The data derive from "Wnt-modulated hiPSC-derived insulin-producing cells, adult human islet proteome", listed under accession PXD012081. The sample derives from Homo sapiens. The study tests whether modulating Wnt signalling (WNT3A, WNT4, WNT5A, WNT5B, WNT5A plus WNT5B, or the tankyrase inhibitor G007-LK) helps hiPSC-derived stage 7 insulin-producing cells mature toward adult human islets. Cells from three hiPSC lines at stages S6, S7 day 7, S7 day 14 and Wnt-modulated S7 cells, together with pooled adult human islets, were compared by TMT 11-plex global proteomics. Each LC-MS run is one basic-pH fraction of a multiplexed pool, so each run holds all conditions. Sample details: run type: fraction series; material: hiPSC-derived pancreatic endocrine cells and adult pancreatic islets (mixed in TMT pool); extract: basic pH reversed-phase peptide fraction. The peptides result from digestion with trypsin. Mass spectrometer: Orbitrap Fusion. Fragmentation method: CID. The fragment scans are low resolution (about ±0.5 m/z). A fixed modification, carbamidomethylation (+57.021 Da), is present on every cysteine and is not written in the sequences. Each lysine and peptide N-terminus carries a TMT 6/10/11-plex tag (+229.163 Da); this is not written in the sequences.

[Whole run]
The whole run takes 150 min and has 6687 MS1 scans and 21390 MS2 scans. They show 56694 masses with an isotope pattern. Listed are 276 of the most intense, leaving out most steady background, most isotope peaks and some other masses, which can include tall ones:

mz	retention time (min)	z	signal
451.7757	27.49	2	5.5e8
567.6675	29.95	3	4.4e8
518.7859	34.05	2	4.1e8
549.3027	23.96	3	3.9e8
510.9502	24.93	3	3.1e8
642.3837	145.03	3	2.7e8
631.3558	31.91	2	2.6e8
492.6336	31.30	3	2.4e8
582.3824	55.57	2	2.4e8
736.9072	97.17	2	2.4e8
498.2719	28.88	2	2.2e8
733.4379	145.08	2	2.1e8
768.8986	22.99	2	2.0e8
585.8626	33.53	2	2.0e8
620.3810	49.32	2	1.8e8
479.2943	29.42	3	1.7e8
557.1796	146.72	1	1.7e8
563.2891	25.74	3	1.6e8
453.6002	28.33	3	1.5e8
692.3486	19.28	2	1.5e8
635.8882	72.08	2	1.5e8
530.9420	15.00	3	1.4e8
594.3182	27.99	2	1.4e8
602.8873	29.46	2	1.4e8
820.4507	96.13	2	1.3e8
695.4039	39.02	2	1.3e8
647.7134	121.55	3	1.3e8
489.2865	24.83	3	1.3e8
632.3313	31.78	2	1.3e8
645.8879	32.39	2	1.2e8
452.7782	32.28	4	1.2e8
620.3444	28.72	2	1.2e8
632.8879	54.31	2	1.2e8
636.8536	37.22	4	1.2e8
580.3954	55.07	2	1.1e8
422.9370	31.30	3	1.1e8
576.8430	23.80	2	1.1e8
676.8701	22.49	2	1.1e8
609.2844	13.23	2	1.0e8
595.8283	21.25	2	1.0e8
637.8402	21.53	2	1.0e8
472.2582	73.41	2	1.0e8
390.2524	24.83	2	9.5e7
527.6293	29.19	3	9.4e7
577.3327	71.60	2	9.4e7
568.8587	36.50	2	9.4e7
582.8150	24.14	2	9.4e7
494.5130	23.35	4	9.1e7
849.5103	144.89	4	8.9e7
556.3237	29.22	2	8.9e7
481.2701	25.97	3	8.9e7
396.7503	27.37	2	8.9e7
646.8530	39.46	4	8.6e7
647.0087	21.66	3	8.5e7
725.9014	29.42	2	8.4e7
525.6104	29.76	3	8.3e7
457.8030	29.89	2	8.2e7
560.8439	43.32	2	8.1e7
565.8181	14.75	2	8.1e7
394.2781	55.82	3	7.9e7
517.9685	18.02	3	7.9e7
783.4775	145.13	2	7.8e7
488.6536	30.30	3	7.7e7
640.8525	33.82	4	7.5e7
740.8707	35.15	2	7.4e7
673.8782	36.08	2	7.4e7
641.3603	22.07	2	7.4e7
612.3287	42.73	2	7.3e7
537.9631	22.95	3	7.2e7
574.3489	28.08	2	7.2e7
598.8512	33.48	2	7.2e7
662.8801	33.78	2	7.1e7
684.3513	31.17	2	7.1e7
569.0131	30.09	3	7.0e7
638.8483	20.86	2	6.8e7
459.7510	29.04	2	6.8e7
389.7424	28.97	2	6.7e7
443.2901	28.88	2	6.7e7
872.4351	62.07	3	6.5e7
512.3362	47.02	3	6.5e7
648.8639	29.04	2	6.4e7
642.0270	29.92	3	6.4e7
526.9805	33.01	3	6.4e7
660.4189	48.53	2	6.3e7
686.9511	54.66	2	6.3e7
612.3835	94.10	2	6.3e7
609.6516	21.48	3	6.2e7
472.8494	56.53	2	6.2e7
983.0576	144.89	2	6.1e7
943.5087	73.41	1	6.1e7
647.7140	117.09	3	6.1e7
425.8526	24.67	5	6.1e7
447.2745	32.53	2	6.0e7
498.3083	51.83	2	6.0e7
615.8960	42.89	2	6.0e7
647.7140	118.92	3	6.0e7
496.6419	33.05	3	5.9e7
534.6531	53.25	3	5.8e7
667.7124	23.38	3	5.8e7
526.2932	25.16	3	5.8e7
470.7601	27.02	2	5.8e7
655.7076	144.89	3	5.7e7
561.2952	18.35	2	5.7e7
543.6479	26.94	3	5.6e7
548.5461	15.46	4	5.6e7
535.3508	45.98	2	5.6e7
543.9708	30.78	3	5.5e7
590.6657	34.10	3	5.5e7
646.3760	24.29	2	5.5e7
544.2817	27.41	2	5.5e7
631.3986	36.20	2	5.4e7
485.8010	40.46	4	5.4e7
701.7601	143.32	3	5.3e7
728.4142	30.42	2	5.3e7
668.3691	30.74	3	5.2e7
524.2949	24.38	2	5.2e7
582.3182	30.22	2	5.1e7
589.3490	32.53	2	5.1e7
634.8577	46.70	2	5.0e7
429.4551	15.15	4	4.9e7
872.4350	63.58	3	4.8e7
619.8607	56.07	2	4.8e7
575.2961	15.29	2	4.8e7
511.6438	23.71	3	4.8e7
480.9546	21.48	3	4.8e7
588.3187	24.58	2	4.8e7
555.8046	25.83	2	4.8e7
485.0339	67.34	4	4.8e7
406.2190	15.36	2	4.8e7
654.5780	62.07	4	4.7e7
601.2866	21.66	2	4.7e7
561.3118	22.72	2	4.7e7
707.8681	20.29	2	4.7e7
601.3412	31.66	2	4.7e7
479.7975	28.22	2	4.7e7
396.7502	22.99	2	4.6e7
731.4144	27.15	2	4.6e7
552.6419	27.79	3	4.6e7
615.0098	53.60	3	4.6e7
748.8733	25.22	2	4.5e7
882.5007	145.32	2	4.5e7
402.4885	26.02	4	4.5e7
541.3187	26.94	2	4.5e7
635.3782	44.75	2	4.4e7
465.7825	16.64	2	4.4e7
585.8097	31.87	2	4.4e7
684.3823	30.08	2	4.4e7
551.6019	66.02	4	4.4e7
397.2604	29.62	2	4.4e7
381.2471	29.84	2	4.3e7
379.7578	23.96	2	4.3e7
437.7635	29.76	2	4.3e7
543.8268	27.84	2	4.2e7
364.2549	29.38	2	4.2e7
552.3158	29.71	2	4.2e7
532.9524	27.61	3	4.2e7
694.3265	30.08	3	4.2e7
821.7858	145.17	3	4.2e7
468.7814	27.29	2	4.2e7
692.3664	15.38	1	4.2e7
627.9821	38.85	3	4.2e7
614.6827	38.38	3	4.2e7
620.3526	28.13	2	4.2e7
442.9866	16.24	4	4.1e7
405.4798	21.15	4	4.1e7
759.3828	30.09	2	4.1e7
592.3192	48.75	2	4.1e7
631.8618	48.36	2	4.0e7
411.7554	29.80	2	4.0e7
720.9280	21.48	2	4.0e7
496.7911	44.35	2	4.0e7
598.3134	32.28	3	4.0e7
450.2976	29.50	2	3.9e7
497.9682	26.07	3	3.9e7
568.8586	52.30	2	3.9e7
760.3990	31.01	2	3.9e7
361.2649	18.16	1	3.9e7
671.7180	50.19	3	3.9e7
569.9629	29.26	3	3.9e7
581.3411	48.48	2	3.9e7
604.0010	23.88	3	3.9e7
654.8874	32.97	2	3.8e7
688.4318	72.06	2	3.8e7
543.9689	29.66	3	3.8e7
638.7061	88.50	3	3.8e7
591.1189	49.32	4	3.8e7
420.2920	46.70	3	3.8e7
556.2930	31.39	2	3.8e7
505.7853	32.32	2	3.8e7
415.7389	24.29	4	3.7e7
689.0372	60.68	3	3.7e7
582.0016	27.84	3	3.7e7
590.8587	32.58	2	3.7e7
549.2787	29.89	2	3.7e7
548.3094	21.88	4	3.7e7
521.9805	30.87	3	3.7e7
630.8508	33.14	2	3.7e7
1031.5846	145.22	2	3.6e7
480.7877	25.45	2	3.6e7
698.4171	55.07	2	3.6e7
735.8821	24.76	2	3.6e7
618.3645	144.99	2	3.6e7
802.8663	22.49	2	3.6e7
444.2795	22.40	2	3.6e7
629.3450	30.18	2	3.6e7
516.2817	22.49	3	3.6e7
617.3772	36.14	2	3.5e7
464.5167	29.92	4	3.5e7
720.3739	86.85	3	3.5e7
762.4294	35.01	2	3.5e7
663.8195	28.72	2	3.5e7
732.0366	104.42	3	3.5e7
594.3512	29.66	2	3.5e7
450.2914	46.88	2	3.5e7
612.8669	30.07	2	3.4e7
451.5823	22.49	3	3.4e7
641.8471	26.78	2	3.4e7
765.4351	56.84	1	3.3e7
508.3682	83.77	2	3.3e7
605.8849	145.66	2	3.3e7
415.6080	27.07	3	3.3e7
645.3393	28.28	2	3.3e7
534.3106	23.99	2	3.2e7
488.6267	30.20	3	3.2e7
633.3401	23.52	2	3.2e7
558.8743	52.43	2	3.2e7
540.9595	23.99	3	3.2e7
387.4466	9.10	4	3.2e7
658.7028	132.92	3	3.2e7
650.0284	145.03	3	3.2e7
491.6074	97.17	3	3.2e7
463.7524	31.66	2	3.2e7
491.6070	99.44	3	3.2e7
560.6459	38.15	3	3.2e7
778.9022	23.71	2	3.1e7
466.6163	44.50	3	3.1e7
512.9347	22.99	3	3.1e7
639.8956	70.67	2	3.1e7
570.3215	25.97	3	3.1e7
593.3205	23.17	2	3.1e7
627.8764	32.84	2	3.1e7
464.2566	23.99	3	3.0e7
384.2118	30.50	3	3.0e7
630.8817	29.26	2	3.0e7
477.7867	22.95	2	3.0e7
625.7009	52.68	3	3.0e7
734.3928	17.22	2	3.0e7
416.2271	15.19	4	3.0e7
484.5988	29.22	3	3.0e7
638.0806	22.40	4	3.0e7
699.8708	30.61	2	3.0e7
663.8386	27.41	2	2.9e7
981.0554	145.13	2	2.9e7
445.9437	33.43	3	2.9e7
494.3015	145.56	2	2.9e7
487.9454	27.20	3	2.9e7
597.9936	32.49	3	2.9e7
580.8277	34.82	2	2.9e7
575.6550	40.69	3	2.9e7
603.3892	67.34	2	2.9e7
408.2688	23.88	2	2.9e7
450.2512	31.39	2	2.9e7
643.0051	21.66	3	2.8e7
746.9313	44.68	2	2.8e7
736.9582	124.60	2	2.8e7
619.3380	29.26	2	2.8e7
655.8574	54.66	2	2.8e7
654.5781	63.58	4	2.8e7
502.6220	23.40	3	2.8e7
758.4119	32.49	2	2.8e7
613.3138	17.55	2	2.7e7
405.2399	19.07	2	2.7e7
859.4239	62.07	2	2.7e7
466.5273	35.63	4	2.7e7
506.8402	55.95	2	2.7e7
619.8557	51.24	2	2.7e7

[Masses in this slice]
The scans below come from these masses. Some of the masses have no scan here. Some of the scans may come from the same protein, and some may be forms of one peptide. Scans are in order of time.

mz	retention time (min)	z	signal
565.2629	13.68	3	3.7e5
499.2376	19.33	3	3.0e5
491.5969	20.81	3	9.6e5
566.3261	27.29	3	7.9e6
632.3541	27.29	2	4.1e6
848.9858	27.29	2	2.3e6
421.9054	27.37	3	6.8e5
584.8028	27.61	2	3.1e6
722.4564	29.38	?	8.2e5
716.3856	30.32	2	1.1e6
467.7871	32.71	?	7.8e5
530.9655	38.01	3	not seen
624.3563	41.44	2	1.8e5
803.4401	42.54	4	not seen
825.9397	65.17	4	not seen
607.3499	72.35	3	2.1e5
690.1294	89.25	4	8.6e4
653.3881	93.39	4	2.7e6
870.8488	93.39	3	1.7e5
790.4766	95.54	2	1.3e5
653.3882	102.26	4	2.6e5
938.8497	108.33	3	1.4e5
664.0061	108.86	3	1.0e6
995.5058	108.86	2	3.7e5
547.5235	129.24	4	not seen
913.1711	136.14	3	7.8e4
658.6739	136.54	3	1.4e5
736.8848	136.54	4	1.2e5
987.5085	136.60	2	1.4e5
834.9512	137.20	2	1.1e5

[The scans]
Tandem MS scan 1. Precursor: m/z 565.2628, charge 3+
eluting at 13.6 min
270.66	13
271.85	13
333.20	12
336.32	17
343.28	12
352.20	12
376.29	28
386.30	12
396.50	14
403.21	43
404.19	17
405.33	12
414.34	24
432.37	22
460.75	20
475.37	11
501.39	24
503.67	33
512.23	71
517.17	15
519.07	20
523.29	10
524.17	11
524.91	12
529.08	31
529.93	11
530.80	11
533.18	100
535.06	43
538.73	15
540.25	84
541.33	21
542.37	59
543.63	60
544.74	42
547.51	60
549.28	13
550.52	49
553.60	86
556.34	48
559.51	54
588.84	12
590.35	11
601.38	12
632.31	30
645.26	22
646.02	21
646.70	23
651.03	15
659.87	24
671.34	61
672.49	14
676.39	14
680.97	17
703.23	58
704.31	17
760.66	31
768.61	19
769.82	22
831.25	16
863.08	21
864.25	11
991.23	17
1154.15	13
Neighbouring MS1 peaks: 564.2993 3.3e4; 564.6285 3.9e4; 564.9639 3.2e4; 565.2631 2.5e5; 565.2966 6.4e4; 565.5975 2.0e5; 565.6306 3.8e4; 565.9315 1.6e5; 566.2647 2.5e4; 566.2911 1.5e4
Peak labels: y4++ at 270.66, b1 at 343.28, y5++ at 352.20, a2 at 386.30, y3 at 403.21, b2 at 414.34, y6++ at 432.37, y7++ at 512.23, y4 at 540.25, y4 M+1 at 541.33, b3 at 542.37, precursor-H2O+++ at 559.51, b4 at 671.34, b4 M+1 at 672.49, y10++ at 676.39, y5 or b9++ at 703.23, b10++ at 760.66
Top candidate: LAQECCYHNNR (confident, 99%)
Source protein: Integrator complex subunit 7 (INTS7, Q9NVH2)

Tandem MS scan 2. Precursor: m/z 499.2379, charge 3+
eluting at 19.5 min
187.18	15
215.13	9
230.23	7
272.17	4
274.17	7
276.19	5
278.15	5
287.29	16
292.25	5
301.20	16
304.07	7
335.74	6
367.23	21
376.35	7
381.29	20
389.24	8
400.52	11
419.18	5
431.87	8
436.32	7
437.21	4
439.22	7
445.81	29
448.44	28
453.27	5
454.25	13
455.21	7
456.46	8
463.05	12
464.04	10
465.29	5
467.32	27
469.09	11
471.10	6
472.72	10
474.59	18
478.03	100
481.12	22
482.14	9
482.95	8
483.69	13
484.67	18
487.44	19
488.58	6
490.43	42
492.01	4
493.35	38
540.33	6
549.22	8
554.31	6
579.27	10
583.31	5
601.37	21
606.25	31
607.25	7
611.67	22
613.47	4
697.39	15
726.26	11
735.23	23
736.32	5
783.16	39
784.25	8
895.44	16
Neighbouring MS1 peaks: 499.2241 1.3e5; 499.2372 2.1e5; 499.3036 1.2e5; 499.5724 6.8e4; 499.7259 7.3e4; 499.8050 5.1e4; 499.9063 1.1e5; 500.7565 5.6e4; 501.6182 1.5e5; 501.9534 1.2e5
Peak labels: y2 at 276.19, b3++ at 301.20, b1 at 367.23, b4++ at 381.29, y3 at 389.24, b2-H2O at 436.32, b5++ at 445.81, y7++ at 448.44, b2 at 454.25, b6++ at 474.59, precursor-H2O+++ at 493.35, y4 at 549.22, b7++ at 554.31, b3-H2O at 583.31, b3 at 601.37, y5 at 606.25, y5 M+1 at 607.25, y6 at 735.23, y6 M+1 at 736.32, y7 at 895.44
Top candidate: HSFCEGCITR (confident, 99%)
Source protein: Probable E3 ubiquitin-protein ligase DTX3 (DTX3, Q8N9I9)

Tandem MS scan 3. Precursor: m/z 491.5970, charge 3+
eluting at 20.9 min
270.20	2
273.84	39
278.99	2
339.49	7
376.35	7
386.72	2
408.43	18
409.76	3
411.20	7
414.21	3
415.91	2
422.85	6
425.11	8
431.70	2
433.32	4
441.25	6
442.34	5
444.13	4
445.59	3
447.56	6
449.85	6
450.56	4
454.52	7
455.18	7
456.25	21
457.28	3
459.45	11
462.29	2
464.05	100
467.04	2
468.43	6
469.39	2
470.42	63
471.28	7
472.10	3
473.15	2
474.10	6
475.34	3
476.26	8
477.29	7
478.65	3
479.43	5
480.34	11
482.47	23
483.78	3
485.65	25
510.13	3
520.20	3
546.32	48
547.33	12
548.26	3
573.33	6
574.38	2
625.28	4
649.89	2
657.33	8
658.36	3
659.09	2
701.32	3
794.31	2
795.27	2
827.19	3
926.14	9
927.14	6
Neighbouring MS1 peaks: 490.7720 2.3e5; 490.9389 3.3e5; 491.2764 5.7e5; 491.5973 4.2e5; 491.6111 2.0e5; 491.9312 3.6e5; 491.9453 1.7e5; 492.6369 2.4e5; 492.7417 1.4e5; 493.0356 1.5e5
Peak labels: y6++ at 386.72, y3 at 411.20, b5++ at 425.11, b6++ at 482.47, precursor-H2O+++ at 485.65, b3 at 573.33, b3 M+1 at 574.38, y5 at 625.28, b4 at 701.32
Top candidate: TLEQM[Oxidation]DVVHR (probable, 90%)
Source protein: Dipeptidase 1 (DPEP1, P16444)

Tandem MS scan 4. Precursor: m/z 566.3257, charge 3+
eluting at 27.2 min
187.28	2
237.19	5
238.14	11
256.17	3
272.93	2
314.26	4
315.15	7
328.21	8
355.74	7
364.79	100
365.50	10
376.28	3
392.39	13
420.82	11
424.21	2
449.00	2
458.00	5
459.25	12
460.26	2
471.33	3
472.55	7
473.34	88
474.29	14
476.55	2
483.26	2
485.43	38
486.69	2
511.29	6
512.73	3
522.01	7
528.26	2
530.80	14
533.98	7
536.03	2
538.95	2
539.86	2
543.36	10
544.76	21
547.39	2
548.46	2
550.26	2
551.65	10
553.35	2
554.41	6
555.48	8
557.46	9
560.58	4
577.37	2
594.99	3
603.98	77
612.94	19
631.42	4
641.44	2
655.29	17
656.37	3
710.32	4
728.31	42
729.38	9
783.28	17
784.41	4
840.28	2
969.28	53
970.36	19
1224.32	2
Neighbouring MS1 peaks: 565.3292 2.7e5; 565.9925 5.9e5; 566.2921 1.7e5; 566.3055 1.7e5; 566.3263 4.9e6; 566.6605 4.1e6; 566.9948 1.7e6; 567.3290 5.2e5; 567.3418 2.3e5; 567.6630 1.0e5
Peak labels: y2++ at 237.19, y5++ at 364.79, y1 at 376.28, b5++ at 392.39, b6++ at 420.82, y7++ at 458.00, b2 at 459.25, b2 M+1 at 460.26, y2 at 473.34, y2 M+1 at 474.29, b7++ at 485.43, y8-H2O++ at 512.73, y8++ at 522.01, b8++ at 533.98, b10-H2O++ at 603.98, b10++ at 612.94, y4 at 631.42, b4 at 655.29, b4 M+1 at 656.37, y5-H2O at 710.32, y5 at 728.31, y5 M+1 at 729.38, b5 at 783.28, b5 M+1 at 784.41, b6 at 840.28, b7 at 969.28, b7 M+1 at 970.36
Top candidate: TQPVQGEPSAPK (confident, 99%)
Source protein: Neural cell adhesion molecule 1 (NCAM1, P13591)

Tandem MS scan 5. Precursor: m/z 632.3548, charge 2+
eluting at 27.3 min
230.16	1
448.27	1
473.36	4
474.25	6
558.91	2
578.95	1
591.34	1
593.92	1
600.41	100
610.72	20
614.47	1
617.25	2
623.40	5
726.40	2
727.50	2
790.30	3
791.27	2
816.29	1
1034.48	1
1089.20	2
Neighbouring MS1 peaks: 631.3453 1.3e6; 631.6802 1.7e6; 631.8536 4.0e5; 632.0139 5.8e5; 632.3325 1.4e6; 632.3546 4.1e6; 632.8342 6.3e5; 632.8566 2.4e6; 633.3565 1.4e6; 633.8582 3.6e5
Peak labels: y2 at 473.36, b2 at 474.25, precursor-H2O++ at 623.40, y5 at 790.30
Top candidate: EDGM[Oxidation]LPK (probable, 90%)
Source protein: Neuronal cell adhesion molecule (NRCAM, Q92823)

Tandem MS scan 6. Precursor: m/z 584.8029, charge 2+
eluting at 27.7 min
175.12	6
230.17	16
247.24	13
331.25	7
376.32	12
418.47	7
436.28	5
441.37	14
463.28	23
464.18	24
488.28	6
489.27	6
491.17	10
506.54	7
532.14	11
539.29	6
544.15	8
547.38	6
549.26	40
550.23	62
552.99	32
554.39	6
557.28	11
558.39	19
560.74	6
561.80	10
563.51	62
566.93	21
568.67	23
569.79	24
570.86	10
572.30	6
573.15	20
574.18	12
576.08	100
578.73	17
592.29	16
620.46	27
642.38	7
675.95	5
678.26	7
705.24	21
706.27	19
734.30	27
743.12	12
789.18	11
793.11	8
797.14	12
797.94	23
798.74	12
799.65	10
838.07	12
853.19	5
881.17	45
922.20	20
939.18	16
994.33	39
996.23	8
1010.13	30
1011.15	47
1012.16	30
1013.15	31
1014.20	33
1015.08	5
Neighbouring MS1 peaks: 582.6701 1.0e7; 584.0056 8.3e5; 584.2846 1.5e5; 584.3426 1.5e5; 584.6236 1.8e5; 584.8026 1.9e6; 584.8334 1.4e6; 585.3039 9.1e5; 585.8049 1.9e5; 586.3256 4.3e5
Peak labels: y1 at 175.12, b1 at 331.25, a2 at 463.28, b2 at 491.17, y4-NH3 at 532.14, y4 at 549.26, precursor-H2O++ at 576.08, a3 at 592.29, b3 at 620.46, y5 at 678.26, b4 at 734.30, b5 at 881.17, b6 at 994.33
Top candidate: TCENFIR (confident, 99%)
Source protein: RING-type E3 ubiquitin-protein ligase PPIL2 (PPIL2, Q13356)

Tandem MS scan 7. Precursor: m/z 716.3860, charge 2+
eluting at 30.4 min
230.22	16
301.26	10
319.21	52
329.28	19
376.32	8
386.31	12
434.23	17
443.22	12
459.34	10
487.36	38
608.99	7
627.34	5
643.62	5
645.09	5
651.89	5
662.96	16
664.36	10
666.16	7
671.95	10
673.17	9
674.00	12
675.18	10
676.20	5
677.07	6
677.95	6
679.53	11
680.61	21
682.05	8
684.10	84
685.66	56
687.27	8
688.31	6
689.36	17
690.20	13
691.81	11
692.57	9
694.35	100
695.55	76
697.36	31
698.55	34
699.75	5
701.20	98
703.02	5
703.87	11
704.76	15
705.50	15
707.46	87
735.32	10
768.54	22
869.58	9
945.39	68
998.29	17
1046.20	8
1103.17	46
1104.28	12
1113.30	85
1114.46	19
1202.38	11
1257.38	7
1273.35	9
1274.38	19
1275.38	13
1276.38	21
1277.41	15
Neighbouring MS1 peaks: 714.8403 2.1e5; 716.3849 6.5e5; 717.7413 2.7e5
Peak labels: a1 at 301.26, y3 at 319.21, b1 at 329.28, b2 at 386.31, y4 at 434.23, a3 at 459.34, b3 at 487.36, y6 at 664.36, b5-H2O at 679.53, b5 at 697.36, precursor-H2O++ at 707.46, y7 at 735.32, b6 at 768.54, b7 at 869.58, y9 at 945.39, y11 at 1103.17, y11 M+1 at 1104.28
Top candidate: VGTPLATEDSGR (confident, 99%)
Source protein: Lysine-specific demethylase 4B (KDM4B, O94953)

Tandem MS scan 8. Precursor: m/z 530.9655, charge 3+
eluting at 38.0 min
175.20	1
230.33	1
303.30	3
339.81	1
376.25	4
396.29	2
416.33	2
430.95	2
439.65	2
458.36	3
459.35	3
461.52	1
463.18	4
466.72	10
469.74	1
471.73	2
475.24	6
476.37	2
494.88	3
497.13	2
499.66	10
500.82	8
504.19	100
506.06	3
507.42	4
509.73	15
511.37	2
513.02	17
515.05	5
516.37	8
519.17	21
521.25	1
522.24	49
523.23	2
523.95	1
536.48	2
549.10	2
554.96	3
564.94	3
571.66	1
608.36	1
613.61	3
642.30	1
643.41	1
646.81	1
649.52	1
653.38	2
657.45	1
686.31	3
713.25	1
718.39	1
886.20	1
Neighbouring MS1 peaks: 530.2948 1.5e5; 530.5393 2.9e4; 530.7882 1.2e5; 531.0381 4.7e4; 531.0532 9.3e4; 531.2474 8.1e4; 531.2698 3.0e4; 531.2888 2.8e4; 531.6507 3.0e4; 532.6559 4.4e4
Peak labels: y2 at 303.30, b7-H2O++ or b7-NH3++ at 466.72, b7++ at 475.24, y4-H2O at 511.37, y9++ at 515.05
Top candidate: HPVDISAIPEQR (probable, 90%)
Source protein: Lysine-specific demethylase 4B (KDM4B, O94953)

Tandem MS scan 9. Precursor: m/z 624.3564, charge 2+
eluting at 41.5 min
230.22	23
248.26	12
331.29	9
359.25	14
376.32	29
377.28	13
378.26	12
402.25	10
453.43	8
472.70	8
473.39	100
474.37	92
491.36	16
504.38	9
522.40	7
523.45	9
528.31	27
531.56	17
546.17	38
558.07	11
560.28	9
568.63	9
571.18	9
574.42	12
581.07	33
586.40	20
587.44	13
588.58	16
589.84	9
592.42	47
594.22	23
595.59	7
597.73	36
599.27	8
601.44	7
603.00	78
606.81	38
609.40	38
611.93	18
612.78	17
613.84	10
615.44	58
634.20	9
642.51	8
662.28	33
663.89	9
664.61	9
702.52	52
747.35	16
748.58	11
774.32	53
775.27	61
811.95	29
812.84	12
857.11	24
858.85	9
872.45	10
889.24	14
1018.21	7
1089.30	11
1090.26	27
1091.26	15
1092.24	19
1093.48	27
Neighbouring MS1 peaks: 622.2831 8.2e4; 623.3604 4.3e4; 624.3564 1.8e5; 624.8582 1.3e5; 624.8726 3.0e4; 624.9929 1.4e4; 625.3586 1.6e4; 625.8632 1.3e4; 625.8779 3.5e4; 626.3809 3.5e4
Peak labels: a1 at 331.29, b1 at 359.25, y1 at 376.32, y2 at 473.39, y3 at 586.40, precursor-H2O++ at 615.44, b4 at 662.28, y5 at 774.32, b5 at 775.27, b6 at 872.45
Top candidate: EDGMLPK (confident, 99%)
Source protein: Neuronal cell adhesion molecule (NRCAM, Q92823)

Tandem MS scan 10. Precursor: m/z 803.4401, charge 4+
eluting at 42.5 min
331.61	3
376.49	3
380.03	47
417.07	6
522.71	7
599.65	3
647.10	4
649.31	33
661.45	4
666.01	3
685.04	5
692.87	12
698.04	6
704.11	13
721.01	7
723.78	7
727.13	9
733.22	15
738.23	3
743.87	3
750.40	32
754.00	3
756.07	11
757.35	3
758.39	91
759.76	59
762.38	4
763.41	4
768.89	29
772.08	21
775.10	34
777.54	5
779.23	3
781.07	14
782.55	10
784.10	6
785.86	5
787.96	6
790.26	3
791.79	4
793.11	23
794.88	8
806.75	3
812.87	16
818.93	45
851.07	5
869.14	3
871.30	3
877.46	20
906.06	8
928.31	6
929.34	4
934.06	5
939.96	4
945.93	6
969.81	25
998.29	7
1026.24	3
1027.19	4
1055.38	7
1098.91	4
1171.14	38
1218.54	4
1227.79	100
Peak labels: y5++ at 380.03, b10++ at 649.31, y4 at 661.45, y5 at 758.39, b14++ at 793.11, b18++ at 934.06, b19++ at 969.81
Top candidate: KTGSPGGPGVSGGSPAGGAGGGSSGLPPSTK (confident, 99%)
Source protein: Cytoplasmic dynein 1 light intermediate chain 1 (DYNC1LI1, Q9Y6G9)

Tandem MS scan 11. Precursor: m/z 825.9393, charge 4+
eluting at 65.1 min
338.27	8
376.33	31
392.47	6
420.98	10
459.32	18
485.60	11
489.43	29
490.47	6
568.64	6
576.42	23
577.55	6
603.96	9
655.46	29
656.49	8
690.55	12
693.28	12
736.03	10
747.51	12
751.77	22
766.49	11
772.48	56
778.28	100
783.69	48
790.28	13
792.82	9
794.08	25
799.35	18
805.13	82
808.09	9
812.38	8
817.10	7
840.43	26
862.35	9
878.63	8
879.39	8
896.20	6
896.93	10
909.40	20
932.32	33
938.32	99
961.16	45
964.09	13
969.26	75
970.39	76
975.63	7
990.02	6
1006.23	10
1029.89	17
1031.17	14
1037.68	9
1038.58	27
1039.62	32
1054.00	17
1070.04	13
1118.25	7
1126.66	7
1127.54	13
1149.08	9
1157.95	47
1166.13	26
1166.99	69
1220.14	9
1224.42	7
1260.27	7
Against scan 4, the neutral mass is about 1603.77 Da heavier. Shared peaks include that scan's b2, b4, b5++, b6++ and y1. Moved by the same mass, divided by the ion's charge: that scan's y5++ to 1166.99 (y18++ here).
Peak labels: y1 at 376.33, b5++ at 392.47, b6++ at 420.98, b2 at 459.32, y2 at 489.43, y2 M+1 at 490.47, y3 at 576.42, y3 M+1 at 577.55, b4 at 655.46, b4 M+1 at 656.49, y4 at 690.55, y15+++ at 693.28, y5 at 747.51, b5-NH3 at 766.49, y18+++ at 778.28, b13++ at 896.93, b14++ at 961.16, a8 at 1038.58, b16++ at 1054.00, b17++ at 1127.54, y18++ at 1166.99, b19++ at 1220.14
Top candidate: TQPVQGEPSAPKLEGQM[Oxidation]GEDGNSIK (confident, 99%)
Source protein: Neural cell adhesion molecule 1 (NCAM1, P13591)

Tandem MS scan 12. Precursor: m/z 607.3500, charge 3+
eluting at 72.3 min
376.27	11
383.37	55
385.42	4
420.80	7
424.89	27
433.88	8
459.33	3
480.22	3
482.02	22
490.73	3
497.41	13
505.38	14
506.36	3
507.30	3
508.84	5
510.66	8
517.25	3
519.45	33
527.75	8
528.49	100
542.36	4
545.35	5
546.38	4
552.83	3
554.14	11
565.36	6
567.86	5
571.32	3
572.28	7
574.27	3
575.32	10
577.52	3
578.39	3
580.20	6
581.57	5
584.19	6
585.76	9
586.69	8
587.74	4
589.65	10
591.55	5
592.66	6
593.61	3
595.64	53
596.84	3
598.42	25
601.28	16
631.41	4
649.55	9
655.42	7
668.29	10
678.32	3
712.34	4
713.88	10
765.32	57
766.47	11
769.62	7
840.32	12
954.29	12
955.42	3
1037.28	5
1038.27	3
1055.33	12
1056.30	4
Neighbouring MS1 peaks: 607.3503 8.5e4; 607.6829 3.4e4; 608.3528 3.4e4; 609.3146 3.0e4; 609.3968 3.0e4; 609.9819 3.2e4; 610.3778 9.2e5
Peak labels: y1 at 376.27, y4++ at 383.37, y5++ at 433.88, y6++ at 490.73, y2 at 505.38, y2 M+1 at 506.36, b9-H2O++ at 519.45, b9++ at 528.49, b3 at 542.36, precursor-H2O+++ at 601.28, b11-H2O++ at 649.55, b4 at 655.42, y3 at 668.29, b5 at 712.34, b12-H2O++ at 713.88, y4 at 765.32, y4 M+1 at 766.47, b7 at 840.32, b8 at 954.29, b8 M+1 at 955.42, b9 at 1055.33, b9 M+1 at 1056.30
Top candidate: AQILGGANTPYEK (confident, 99%)
Source protein: Ubiquitin-conjugating enzyme E2 T (UBE2T, Q9NPD8)

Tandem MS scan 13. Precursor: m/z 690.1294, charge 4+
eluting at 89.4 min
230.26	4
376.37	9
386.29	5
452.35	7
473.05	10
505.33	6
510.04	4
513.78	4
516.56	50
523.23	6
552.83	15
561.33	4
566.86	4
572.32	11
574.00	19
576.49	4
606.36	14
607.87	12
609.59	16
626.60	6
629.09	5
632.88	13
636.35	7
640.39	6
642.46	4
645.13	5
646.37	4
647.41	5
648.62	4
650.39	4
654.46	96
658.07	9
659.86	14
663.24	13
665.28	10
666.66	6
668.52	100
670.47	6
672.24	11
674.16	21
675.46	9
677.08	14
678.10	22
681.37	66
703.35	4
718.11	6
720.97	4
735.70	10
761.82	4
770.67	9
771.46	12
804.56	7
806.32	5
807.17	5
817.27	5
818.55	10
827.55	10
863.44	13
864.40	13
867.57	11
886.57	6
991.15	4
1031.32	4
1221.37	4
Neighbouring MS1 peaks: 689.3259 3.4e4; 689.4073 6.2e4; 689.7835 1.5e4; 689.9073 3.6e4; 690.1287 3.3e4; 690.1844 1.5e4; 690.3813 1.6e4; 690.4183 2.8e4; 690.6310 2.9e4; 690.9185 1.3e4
Peak labels: y1 at 376.37, y4++ at 473.05, b2 at 505.33, y5++ at 516.56, b7++ at 552.83, y6++ at 574.00, b3 at 606.36, y7++ or b8++ at 609.59, b9++ at 645.13, a4 at 675.46, y8++ at 678.10, b4 at 703.35, y9++ at 735.70, b11++ or y10++ at 770.67, b12++ at 806.32, y11-H2O++ at 818.55, y11++ at 827.55, b5 at 863.44, b13++ at 864.40
Top candidate: QFTPCQLLADHAN[Deamidated]SPNKK (probable, 95%)
Source protein: Trifunctional enzyme subunit alpha, mitochondrial (HADHA, P40939)

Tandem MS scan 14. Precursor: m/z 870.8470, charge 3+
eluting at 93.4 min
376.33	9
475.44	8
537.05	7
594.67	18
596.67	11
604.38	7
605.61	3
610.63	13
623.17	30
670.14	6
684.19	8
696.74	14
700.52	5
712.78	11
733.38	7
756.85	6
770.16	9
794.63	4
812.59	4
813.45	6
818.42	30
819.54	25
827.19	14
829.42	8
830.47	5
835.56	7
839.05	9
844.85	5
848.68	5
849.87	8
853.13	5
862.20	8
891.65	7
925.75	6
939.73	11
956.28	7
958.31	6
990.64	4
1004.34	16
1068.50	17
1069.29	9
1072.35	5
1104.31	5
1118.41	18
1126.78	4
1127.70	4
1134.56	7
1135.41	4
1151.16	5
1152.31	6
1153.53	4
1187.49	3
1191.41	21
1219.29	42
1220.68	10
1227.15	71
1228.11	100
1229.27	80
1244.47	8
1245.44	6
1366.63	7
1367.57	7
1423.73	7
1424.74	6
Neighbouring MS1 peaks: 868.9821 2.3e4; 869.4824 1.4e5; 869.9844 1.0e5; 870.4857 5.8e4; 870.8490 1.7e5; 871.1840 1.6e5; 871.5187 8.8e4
Peak labels: y1 at 376.33, y2 at 475.44, y11+++ or y6++ at 594.67, y3 at 604.38, b6++ at 610.63, y7++ at 623.17, y8++ at 696.74, b2 at 700.52, b8++ or b12+++ at 712.78, y4 at 733.38, y9++ at 770.16, y10-NH3++ or y10-H2O++ at 818.42, y10++ at 827.19, b3 at 829.42, b3 M+1 at 830.47, y11++ at 891.65, b10++ at 939.73, b4 at 958.31, b11++ at 1004.34, b12++ at 1068.50, b13++ at 1118.41, y13++ at 1134.56, b6 at 1219.29, y7 at 1244.47, y7 M+1 at 1245.44, b7 at 1366.63, b7 M+1 at 1367.57, b8 at 1423.73, b8 M+1 at 1424.74
Top candidate: LKEENFFGPKEEVK (confident, 99%)
Source protein: Insulin-like growth factor 2 mRNA-binding protein 1 (IGF2BP1, Q9NZI8)

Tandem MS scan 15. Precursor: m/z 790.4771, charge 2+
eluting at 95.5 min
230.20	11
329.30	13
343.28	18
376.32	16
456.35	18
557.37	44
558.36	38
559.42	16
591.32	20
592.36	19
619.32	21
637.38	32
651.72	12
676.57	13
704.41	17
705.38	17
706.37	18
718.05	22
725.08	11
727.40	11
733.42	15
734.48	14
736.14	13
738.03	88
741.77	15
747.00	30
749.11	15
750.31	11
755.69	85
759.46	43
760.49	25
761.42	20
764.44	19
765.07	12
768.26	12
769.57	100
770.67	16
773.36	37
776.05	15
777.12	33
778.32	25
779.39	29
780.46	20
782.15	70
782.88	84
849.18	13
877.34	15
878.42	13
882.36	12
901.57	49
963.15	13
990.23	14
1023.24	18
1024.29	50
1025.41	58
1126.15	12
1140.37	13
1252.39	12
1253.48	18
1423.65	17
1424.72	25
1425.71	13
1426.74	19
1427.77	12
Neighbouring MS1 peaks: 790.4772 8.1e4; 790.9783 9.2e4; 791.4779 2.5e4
Peak labels: b1 at 329.30, y1 at 376.32, b3 at 557.37, y3 at 591.32, y4 at 704.41, b5-H2O at 759.46, b5-H2O M+1 at 760.49
Top candidate: VLDGYVISQK (likely, 70%); alternatively DKGAICTK (unlikely, 10%)
More than one sequence is compatible with the scan.
Source protein: Centrosomal protein of 97 kDa (CEP97, Q8IW35), if the peptide is right

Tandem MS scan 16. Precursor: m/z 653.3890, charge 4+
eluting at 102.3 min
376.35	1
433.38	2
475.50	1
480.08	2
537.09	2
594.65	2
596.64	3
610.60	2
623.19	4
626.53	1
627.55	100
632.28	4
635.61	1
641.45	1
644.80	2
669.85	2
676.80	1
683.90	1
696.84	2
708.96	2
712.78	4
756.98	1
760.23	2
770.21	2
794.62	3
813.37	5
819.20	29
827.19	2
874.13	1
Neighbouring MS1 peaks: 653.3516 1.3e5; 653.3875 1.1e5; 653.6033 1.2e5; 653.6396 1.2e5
Peak labels: b6++ at 610.60, y7++ at 623.19
Top candidate: LKEENFFGPKEEVK (probable, 90%)
Source protein: Insulin-like growth factor 2 mRNA-binding protein 1 (IGF2BP1, Q9NZI8)

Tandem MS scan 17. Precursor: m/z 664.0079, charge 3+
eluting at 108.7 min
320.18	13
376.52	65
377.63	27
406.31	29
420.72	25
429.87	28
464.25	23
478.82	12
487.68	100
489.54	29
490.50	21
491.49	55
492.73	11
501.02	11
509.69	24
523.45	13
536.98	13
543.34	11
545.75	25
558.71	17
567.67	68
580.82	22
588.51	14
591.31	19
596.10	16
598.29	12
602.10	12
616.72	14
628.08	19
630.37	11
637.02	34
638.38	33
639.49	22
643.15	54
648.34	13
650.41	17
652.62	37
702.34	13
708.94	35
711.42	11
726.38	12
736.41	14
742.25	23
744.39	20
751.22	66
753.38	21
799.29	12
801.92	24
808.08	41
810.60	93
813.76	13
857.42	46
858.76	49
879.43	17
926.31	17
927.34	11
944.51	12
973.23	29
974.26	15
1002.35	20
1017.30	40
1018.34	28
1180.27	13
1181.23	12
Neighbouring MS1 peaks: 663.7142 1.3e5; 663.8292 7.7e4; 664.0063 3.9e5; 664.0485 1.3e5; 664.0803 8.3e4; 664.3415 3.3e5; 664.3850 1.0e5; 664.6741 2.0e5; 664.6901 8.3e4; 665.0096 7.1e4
Peak labels: y1 at 376.52, y6++ at 487.68, y2 at 491.49, b3 at 543.34, y7++ at 567.67, y3 at 638.38, b5-H2O at 726.38, b5 at 744.39, y4 at 753.38, b12++ at 808.08, y5 at 810.60, b6 at 857.42, y6 at 973.23, y6 M+1 at 974.26
Top candidate: ISLNSLCYGDM[Oxidation]DK (confident, 99%)
Source protein: Copine-3 (CPNE3, O75131)

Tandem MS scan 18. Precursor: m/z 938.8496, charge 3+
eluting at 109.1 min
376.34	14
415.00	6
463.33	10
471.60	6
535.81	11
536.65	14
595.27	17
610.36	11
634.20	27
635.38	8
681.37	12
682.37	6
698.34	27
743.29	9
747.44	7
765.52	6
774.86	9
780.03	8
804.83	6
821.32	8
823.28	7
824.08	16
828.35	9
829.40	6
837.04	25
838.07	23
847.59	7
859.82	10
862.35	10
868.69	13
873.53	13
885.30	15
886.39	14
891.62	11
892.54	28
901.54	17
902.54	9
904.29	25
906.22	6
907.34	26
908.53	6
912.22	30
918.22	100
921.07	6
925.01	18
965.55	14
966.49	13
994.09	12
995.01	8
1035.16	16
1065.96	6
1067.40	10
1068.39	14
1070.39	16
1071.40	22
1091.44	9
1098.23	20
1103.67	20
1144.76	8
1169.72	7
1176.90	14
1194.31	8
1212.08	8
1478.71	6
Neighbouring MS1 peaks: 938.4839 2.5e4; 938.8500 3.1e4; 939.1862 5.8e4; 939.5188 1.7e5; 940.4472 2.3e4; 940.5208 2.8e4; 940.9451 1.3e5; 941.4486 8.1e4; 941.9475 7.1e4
Peak labels: y1 at 376.34, y2 at 463.33, b5++ at 535.81, y3 at 610.36, y4 at 681.37, y4 M+1 at 682.37, b2-NH3 or b8++ at 698.34, y11++ at 774.86, y12++ at 824.08, y5 or b3 at 828.35, b10++ at 837.04, y6 at 885.30, b11-H2O++ at 892.54, b11++ at 901.54, b12++ at 965.55, y15++ or b13++ at 994.09, b14++ at 1067.40, b5 at 1070.39, b16++ at 1176.90
Top candidate: KQLIEPVQYDEQGM[Oxidation]AFSK (confident, 99%)
Source protein: Small ribosomal subunit protein uS9m (MRPS9, P82933)

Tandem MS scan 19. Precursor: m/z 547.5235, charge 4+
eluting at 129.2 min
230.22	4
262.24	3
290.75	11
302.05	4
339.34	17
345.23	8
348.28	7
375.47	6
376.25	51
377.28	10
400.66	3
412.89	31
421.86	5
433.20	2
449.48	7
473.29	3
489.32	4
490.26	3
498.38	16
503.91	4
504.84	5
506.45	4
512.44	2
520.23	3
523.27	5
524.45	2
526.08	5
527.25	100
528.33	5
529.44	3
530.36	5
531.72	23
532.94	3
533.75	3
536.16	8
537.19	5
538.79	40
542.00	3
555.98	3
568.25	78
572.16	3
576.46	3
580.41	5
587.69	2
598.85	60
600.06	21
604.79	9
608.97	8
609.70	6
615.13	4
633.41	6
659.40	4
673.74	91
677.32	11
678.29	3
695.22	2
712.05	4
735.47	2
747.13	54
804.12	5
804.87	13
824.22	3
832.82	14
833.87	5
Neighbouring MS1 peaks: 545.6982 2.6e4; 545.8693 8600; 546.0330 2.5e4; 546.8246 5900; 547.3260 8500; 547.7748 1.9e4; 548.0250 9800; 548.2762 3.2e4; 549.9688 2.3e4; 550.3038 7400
Peak labels: y3++ at 290.75, b1 at 345.23, y1 at 376.25, y1 M+1 at 377.28, y2 at 523.27, y2 M+1 at 524.45, y3 at 580.41, b9++ at 673.74, y4-H2O at 677.32, y4 at 695.22, b10++ at 747.13, b11++ at 804.87, b12++ at 832.82
Top candidate: DPPHNNFFFFDGM[Oxidation]K (confident, 99%)
Source protein: SUMO-activating enzyme subunit 1 (SAE1, Q9UBE0)

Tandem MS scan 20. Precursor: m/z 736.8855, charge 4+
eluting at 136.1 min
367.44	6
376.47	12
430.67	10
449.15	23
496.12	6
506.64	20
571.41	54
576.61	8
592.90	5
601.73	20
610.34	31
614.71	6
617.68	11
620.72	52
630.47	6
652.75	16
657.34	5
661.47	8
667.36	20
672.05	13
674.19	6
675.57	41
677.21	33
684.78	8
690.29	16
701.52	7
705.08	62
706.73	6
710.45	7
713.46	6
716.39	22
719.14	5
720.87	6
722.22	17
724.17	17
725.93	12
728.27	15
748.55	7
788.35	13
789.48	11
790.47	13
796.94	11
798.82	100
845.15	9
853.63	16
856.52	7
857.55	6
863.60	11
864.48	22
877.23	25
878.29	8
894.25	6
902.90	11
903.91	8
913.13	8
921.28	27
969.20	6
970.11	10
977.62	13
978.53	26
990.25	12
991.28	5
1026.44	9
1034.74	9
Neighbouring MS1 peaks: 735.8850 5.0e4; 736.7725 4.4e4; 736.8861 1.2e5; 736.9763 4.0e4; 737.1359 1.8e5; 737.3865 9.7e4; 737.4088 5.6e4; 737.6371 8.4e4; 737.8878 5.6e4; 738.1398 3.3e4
Peak labels: y2++ at 367.44, y1 at 376.47, y6++ at 620.72, b4 at 661.47, b10++ at 675.57, y7++ at 677.21, y13+++ at 690.29, b5 at 748.55, b12++ at 796.94, y9++ at 798.82, b13++ at 853.63, b6 at 877.23, b6 M+1 at 878.29, b14++ at 902.90, y11++ at 921.28, y13++ at 1034.74
Top candidate: TSQN[Deamidated]SELNNMQDLVEDYKK (likely, 80%); alternatively TSQ[Deamidated]NSELNNMQDLVEDYKK (unlikely, 15%)
Too few site-determining ions to place the modification firmly.
Source protein: Keratin, type II cytoskeletal 2 epidermal (KRT2, P35908) (or a close relative), a common contaminant

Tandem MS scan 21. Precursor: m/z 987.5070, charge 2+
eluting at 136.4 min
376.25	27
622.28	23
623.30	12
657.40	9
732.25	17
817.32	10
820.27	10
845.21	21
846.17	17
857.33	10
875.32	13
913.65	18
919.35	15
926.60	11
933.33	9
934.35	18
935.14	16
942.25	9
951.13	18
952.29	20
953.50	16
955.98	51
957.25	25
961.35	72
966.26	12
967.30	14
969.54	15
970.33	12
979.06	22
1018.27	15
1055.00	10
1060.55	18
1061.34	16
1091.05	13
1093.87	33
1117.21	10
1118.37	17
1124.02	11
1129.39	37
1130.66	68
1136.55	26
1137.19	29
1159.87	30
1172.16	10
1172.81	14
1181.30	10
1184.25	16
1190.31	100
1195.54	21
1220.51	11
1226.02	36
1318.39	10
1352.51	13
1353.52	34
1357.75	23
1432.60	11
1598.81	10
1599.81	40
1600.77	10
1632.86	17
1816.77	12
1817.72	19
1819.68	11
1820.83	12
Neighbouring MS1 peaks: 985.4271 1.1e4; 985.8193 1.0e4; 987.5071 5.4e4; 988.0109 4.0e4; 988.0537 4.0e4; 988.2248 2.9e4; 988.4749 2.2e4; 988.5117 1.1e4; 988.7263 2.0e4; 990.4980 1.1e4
Against scan 17, the neutral mass is about 16.00 Da lighter. Shared peaks include scan 17's b6 and y1. Moved by the same mass: that scan's y3 to 622.28, y6 to 957.25.
Peak labels: y1 at 376.25, y3 at 622.28, y3 M+1 at 623.30, b4 at 657.40, b6 at 857.33, y6 at 957.25, y7 at 1117.21, b9-NH3 at 1220.51, b10 at 1352.51, b12 at 1598.81
Top candidate: ISLNSLCYGDMDK (probable, 90%)
Source protein: Copine-3 (CPNE3, O75131)

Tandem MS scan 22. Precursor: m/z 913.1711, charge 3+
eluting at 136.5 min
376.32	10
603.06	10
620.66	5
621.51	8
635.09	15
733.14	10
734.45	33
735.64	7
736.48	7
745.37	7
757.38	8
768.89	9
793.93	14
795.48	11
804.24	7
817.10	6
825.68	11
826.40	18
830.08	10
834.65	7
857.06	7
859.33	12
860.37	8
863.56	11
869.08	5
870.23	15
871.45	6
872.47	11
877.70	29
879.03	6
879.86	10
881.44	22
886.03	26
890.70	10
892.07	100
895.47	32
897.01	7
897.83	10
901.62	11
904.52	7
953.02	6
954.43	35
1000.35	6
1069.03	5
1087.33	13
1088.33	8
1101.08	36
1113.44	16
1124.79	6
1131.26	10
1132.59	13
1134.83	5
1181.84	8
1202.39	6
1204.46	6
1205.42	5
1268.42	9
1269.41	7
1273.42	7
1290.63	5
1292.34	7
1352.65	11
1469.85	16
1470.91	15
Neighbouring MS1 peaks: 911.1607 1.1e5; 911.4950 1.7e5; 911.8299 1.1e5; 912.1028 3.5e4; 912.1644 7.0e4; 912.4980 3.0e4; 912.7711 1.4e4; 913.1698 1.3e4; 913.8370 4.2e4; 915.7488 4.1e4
Peak labels: y1 at 376.32, b9++ at 635.09, b11++ at 733.14, y5 at 745.37, b12++ at 768.89, y14++ at 804.24, b13-H2O++ at 817.10, b13++ at 826.40, b6-H2O at 872.47, b6 at 890.70, y7-H2O at 895.47, b21++ at 1181.84, y13 at 1469.85, y13 M+1 at 1470.91
Top candidate: LGELTM[Oxidation]QLHPVADSSPAGAQIK (confident, 99%)
Source protein: Isoform 2 of BPTF-associated chromatin complex component 1 (BACC1, Q8IXM2-2)

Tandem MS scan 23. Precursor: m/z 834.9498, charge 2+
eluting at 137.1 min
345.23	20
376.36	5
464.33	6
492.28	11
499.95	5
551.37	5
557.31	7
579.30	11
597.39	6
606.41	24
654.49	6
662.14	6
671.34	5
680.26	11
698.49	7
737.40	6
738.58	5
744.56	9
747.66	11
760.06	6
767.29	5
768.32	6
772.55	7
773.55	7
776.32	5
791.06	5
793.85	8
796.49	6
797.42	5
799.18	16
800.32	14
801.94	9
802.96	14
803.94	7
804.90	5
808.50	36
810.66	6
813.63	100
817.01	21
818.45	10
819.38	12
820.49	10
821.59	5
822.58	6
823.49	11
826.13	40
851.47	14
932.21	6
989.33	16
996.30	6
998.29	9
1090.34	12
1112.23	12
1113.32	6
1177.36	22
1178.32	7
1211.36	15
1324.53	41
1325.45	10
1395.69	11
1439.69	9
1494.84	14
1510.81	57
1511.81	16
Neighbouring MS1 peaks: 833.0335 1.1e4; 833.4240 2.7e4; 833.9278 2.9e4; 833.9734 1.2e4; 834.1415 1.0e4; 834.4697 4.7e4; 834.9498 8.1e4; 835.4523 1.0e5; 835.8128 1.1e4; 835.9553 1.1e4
Peak labels: y3 or b1 at 345.23, a2 at 464.33, b2 at 492.28, a3 at 551.37, y5 at 557.31, b3 at 579.30, b4-H2O at 662.14, y6 at 671.34, b4 at 680.26, b5 at 737.40, y7 at 818.45, precursor-H2O++ at 826.13, b6 at 851.47, y9 at 989.33, b7 at 998.29, y10 at 1090.34, b8 at 1112.23, b8 M+1 at 1113.32, y11 at 1177.36, y11 M+1 at 1178.32, b9 at 1211.36, y12 or b10 at 1324.53, b11 at 1395.69, b12 at 1494.84
Top candidate: DFSTGNFNVLAVR (confident, 99%)
Source protein: Translocating chain-associated membrane protein 1 (TRAM1, Q15629)

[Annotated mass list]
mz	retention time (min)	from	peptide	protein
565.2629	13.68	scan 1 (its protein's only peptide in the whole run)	LAQECCYHNNR	INTS7 (rests on one peptide)
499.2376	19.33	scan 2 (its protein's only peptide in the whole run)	HSFCEGCITR	DTX3 (rests on one peptide)
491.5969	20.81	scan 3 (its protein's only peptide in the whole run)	TLEQM[Oxidation]DVVHR	DPEP1 (rests on one peptide)
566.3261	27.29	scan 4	TQPVQGEPSAPK	NCAM1
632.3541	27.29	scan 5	EDGM[Oxidation]LPK	NRCAM
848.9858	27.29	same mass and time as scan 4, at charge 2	TQPVQGEPSAPK	NCAM1
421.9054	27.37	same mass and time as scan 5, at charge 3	EDGM[Oxidation]LPK	NRCAM
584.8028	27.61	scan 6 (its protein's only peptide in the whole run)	TCENFIR	PPIL2 (rests on one peptide)
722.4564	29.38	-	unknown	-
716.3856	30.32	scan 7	VGTPLATEDSGR	KDM4B
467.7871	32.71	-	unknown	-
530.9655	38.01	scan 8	HPVDISAIPEQR	KDM4B
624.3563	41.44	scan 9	EDGMLPK	NRCAM
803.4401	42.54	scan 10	KTGSPGGPGVSGGSPAGGAGGGSSGLPPSTK	DYNC1LI1
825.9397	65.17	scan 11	TQPVQGEPSAPKLEGQM[Oxidation]GEDGNSIK	NCAM1
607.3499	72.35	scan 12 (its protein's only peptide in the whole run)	AQILGGANTPYEK	UBE2T (rests on one peptide)
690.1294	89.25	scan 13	QFTPCQLLADHAN[Deamidated]SPNKK	HADHA
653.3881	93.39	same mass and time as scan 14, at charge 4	LKEENFFGPKEEVK	IGF2BP1
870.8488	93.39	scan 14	LKEENFFGPKEEVK	IGF2BP1
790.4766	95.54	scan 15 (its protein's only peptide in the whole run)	VLDGYVISQK (uncertain)	CEP97, if the peptide is right (rests on one peptide)
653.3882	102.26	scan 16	LKEENFFGPKEEVK	IGF2BP1
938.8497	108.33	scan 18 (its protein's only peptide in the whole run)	KQLIEPVQYDEQGM[Oxidation]AFSK	MRPS9 (rests on one peptide)
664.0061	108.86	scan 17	ISLNSLCYGDM[Oxidation]DK	CPNE3
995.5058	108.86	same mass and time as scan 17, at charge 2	ISLNSLCYGDM[Oxidation]DK	CPNE3
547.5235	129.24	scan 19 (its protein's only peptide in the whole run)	DPPHNNFFFFDGM[Oxidation]K	SAE1 (rests on one peptide)
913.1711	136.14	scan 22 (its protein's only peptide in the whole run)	LGELTM[Oxidation]QLHPVADSSPAGAQIK	BACC1 (rests on one peptide)
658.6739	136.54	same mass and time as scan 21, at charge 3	ISLNSLCYGDMDK	CPNE3
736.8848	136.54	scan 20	TSQN[Deamidated]SELNNMQDLVEDYKK (site uncertain)	KRT2 (or a close relative), a contaminant
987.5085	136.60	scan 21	ISLNSLCYGDMDK	CPNE3
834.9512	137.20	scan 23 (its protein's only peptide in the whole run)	DFSTGNFNVLAVR	TRAM1 (rests on one peptide)

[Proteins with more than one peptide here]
- Scans 4 and 11: 2 peptides of Neural cell adhesion molecule 1 (NCAM1, P13591). These scans cover residues 605-629 of its 858 residues.
- Scans 7 and 8: 2 peptides of Lysine-specific demethylase 4B (KDM4B, O94953). These scans cover residues 836-847 and 1063-1074 of its 1096 residues.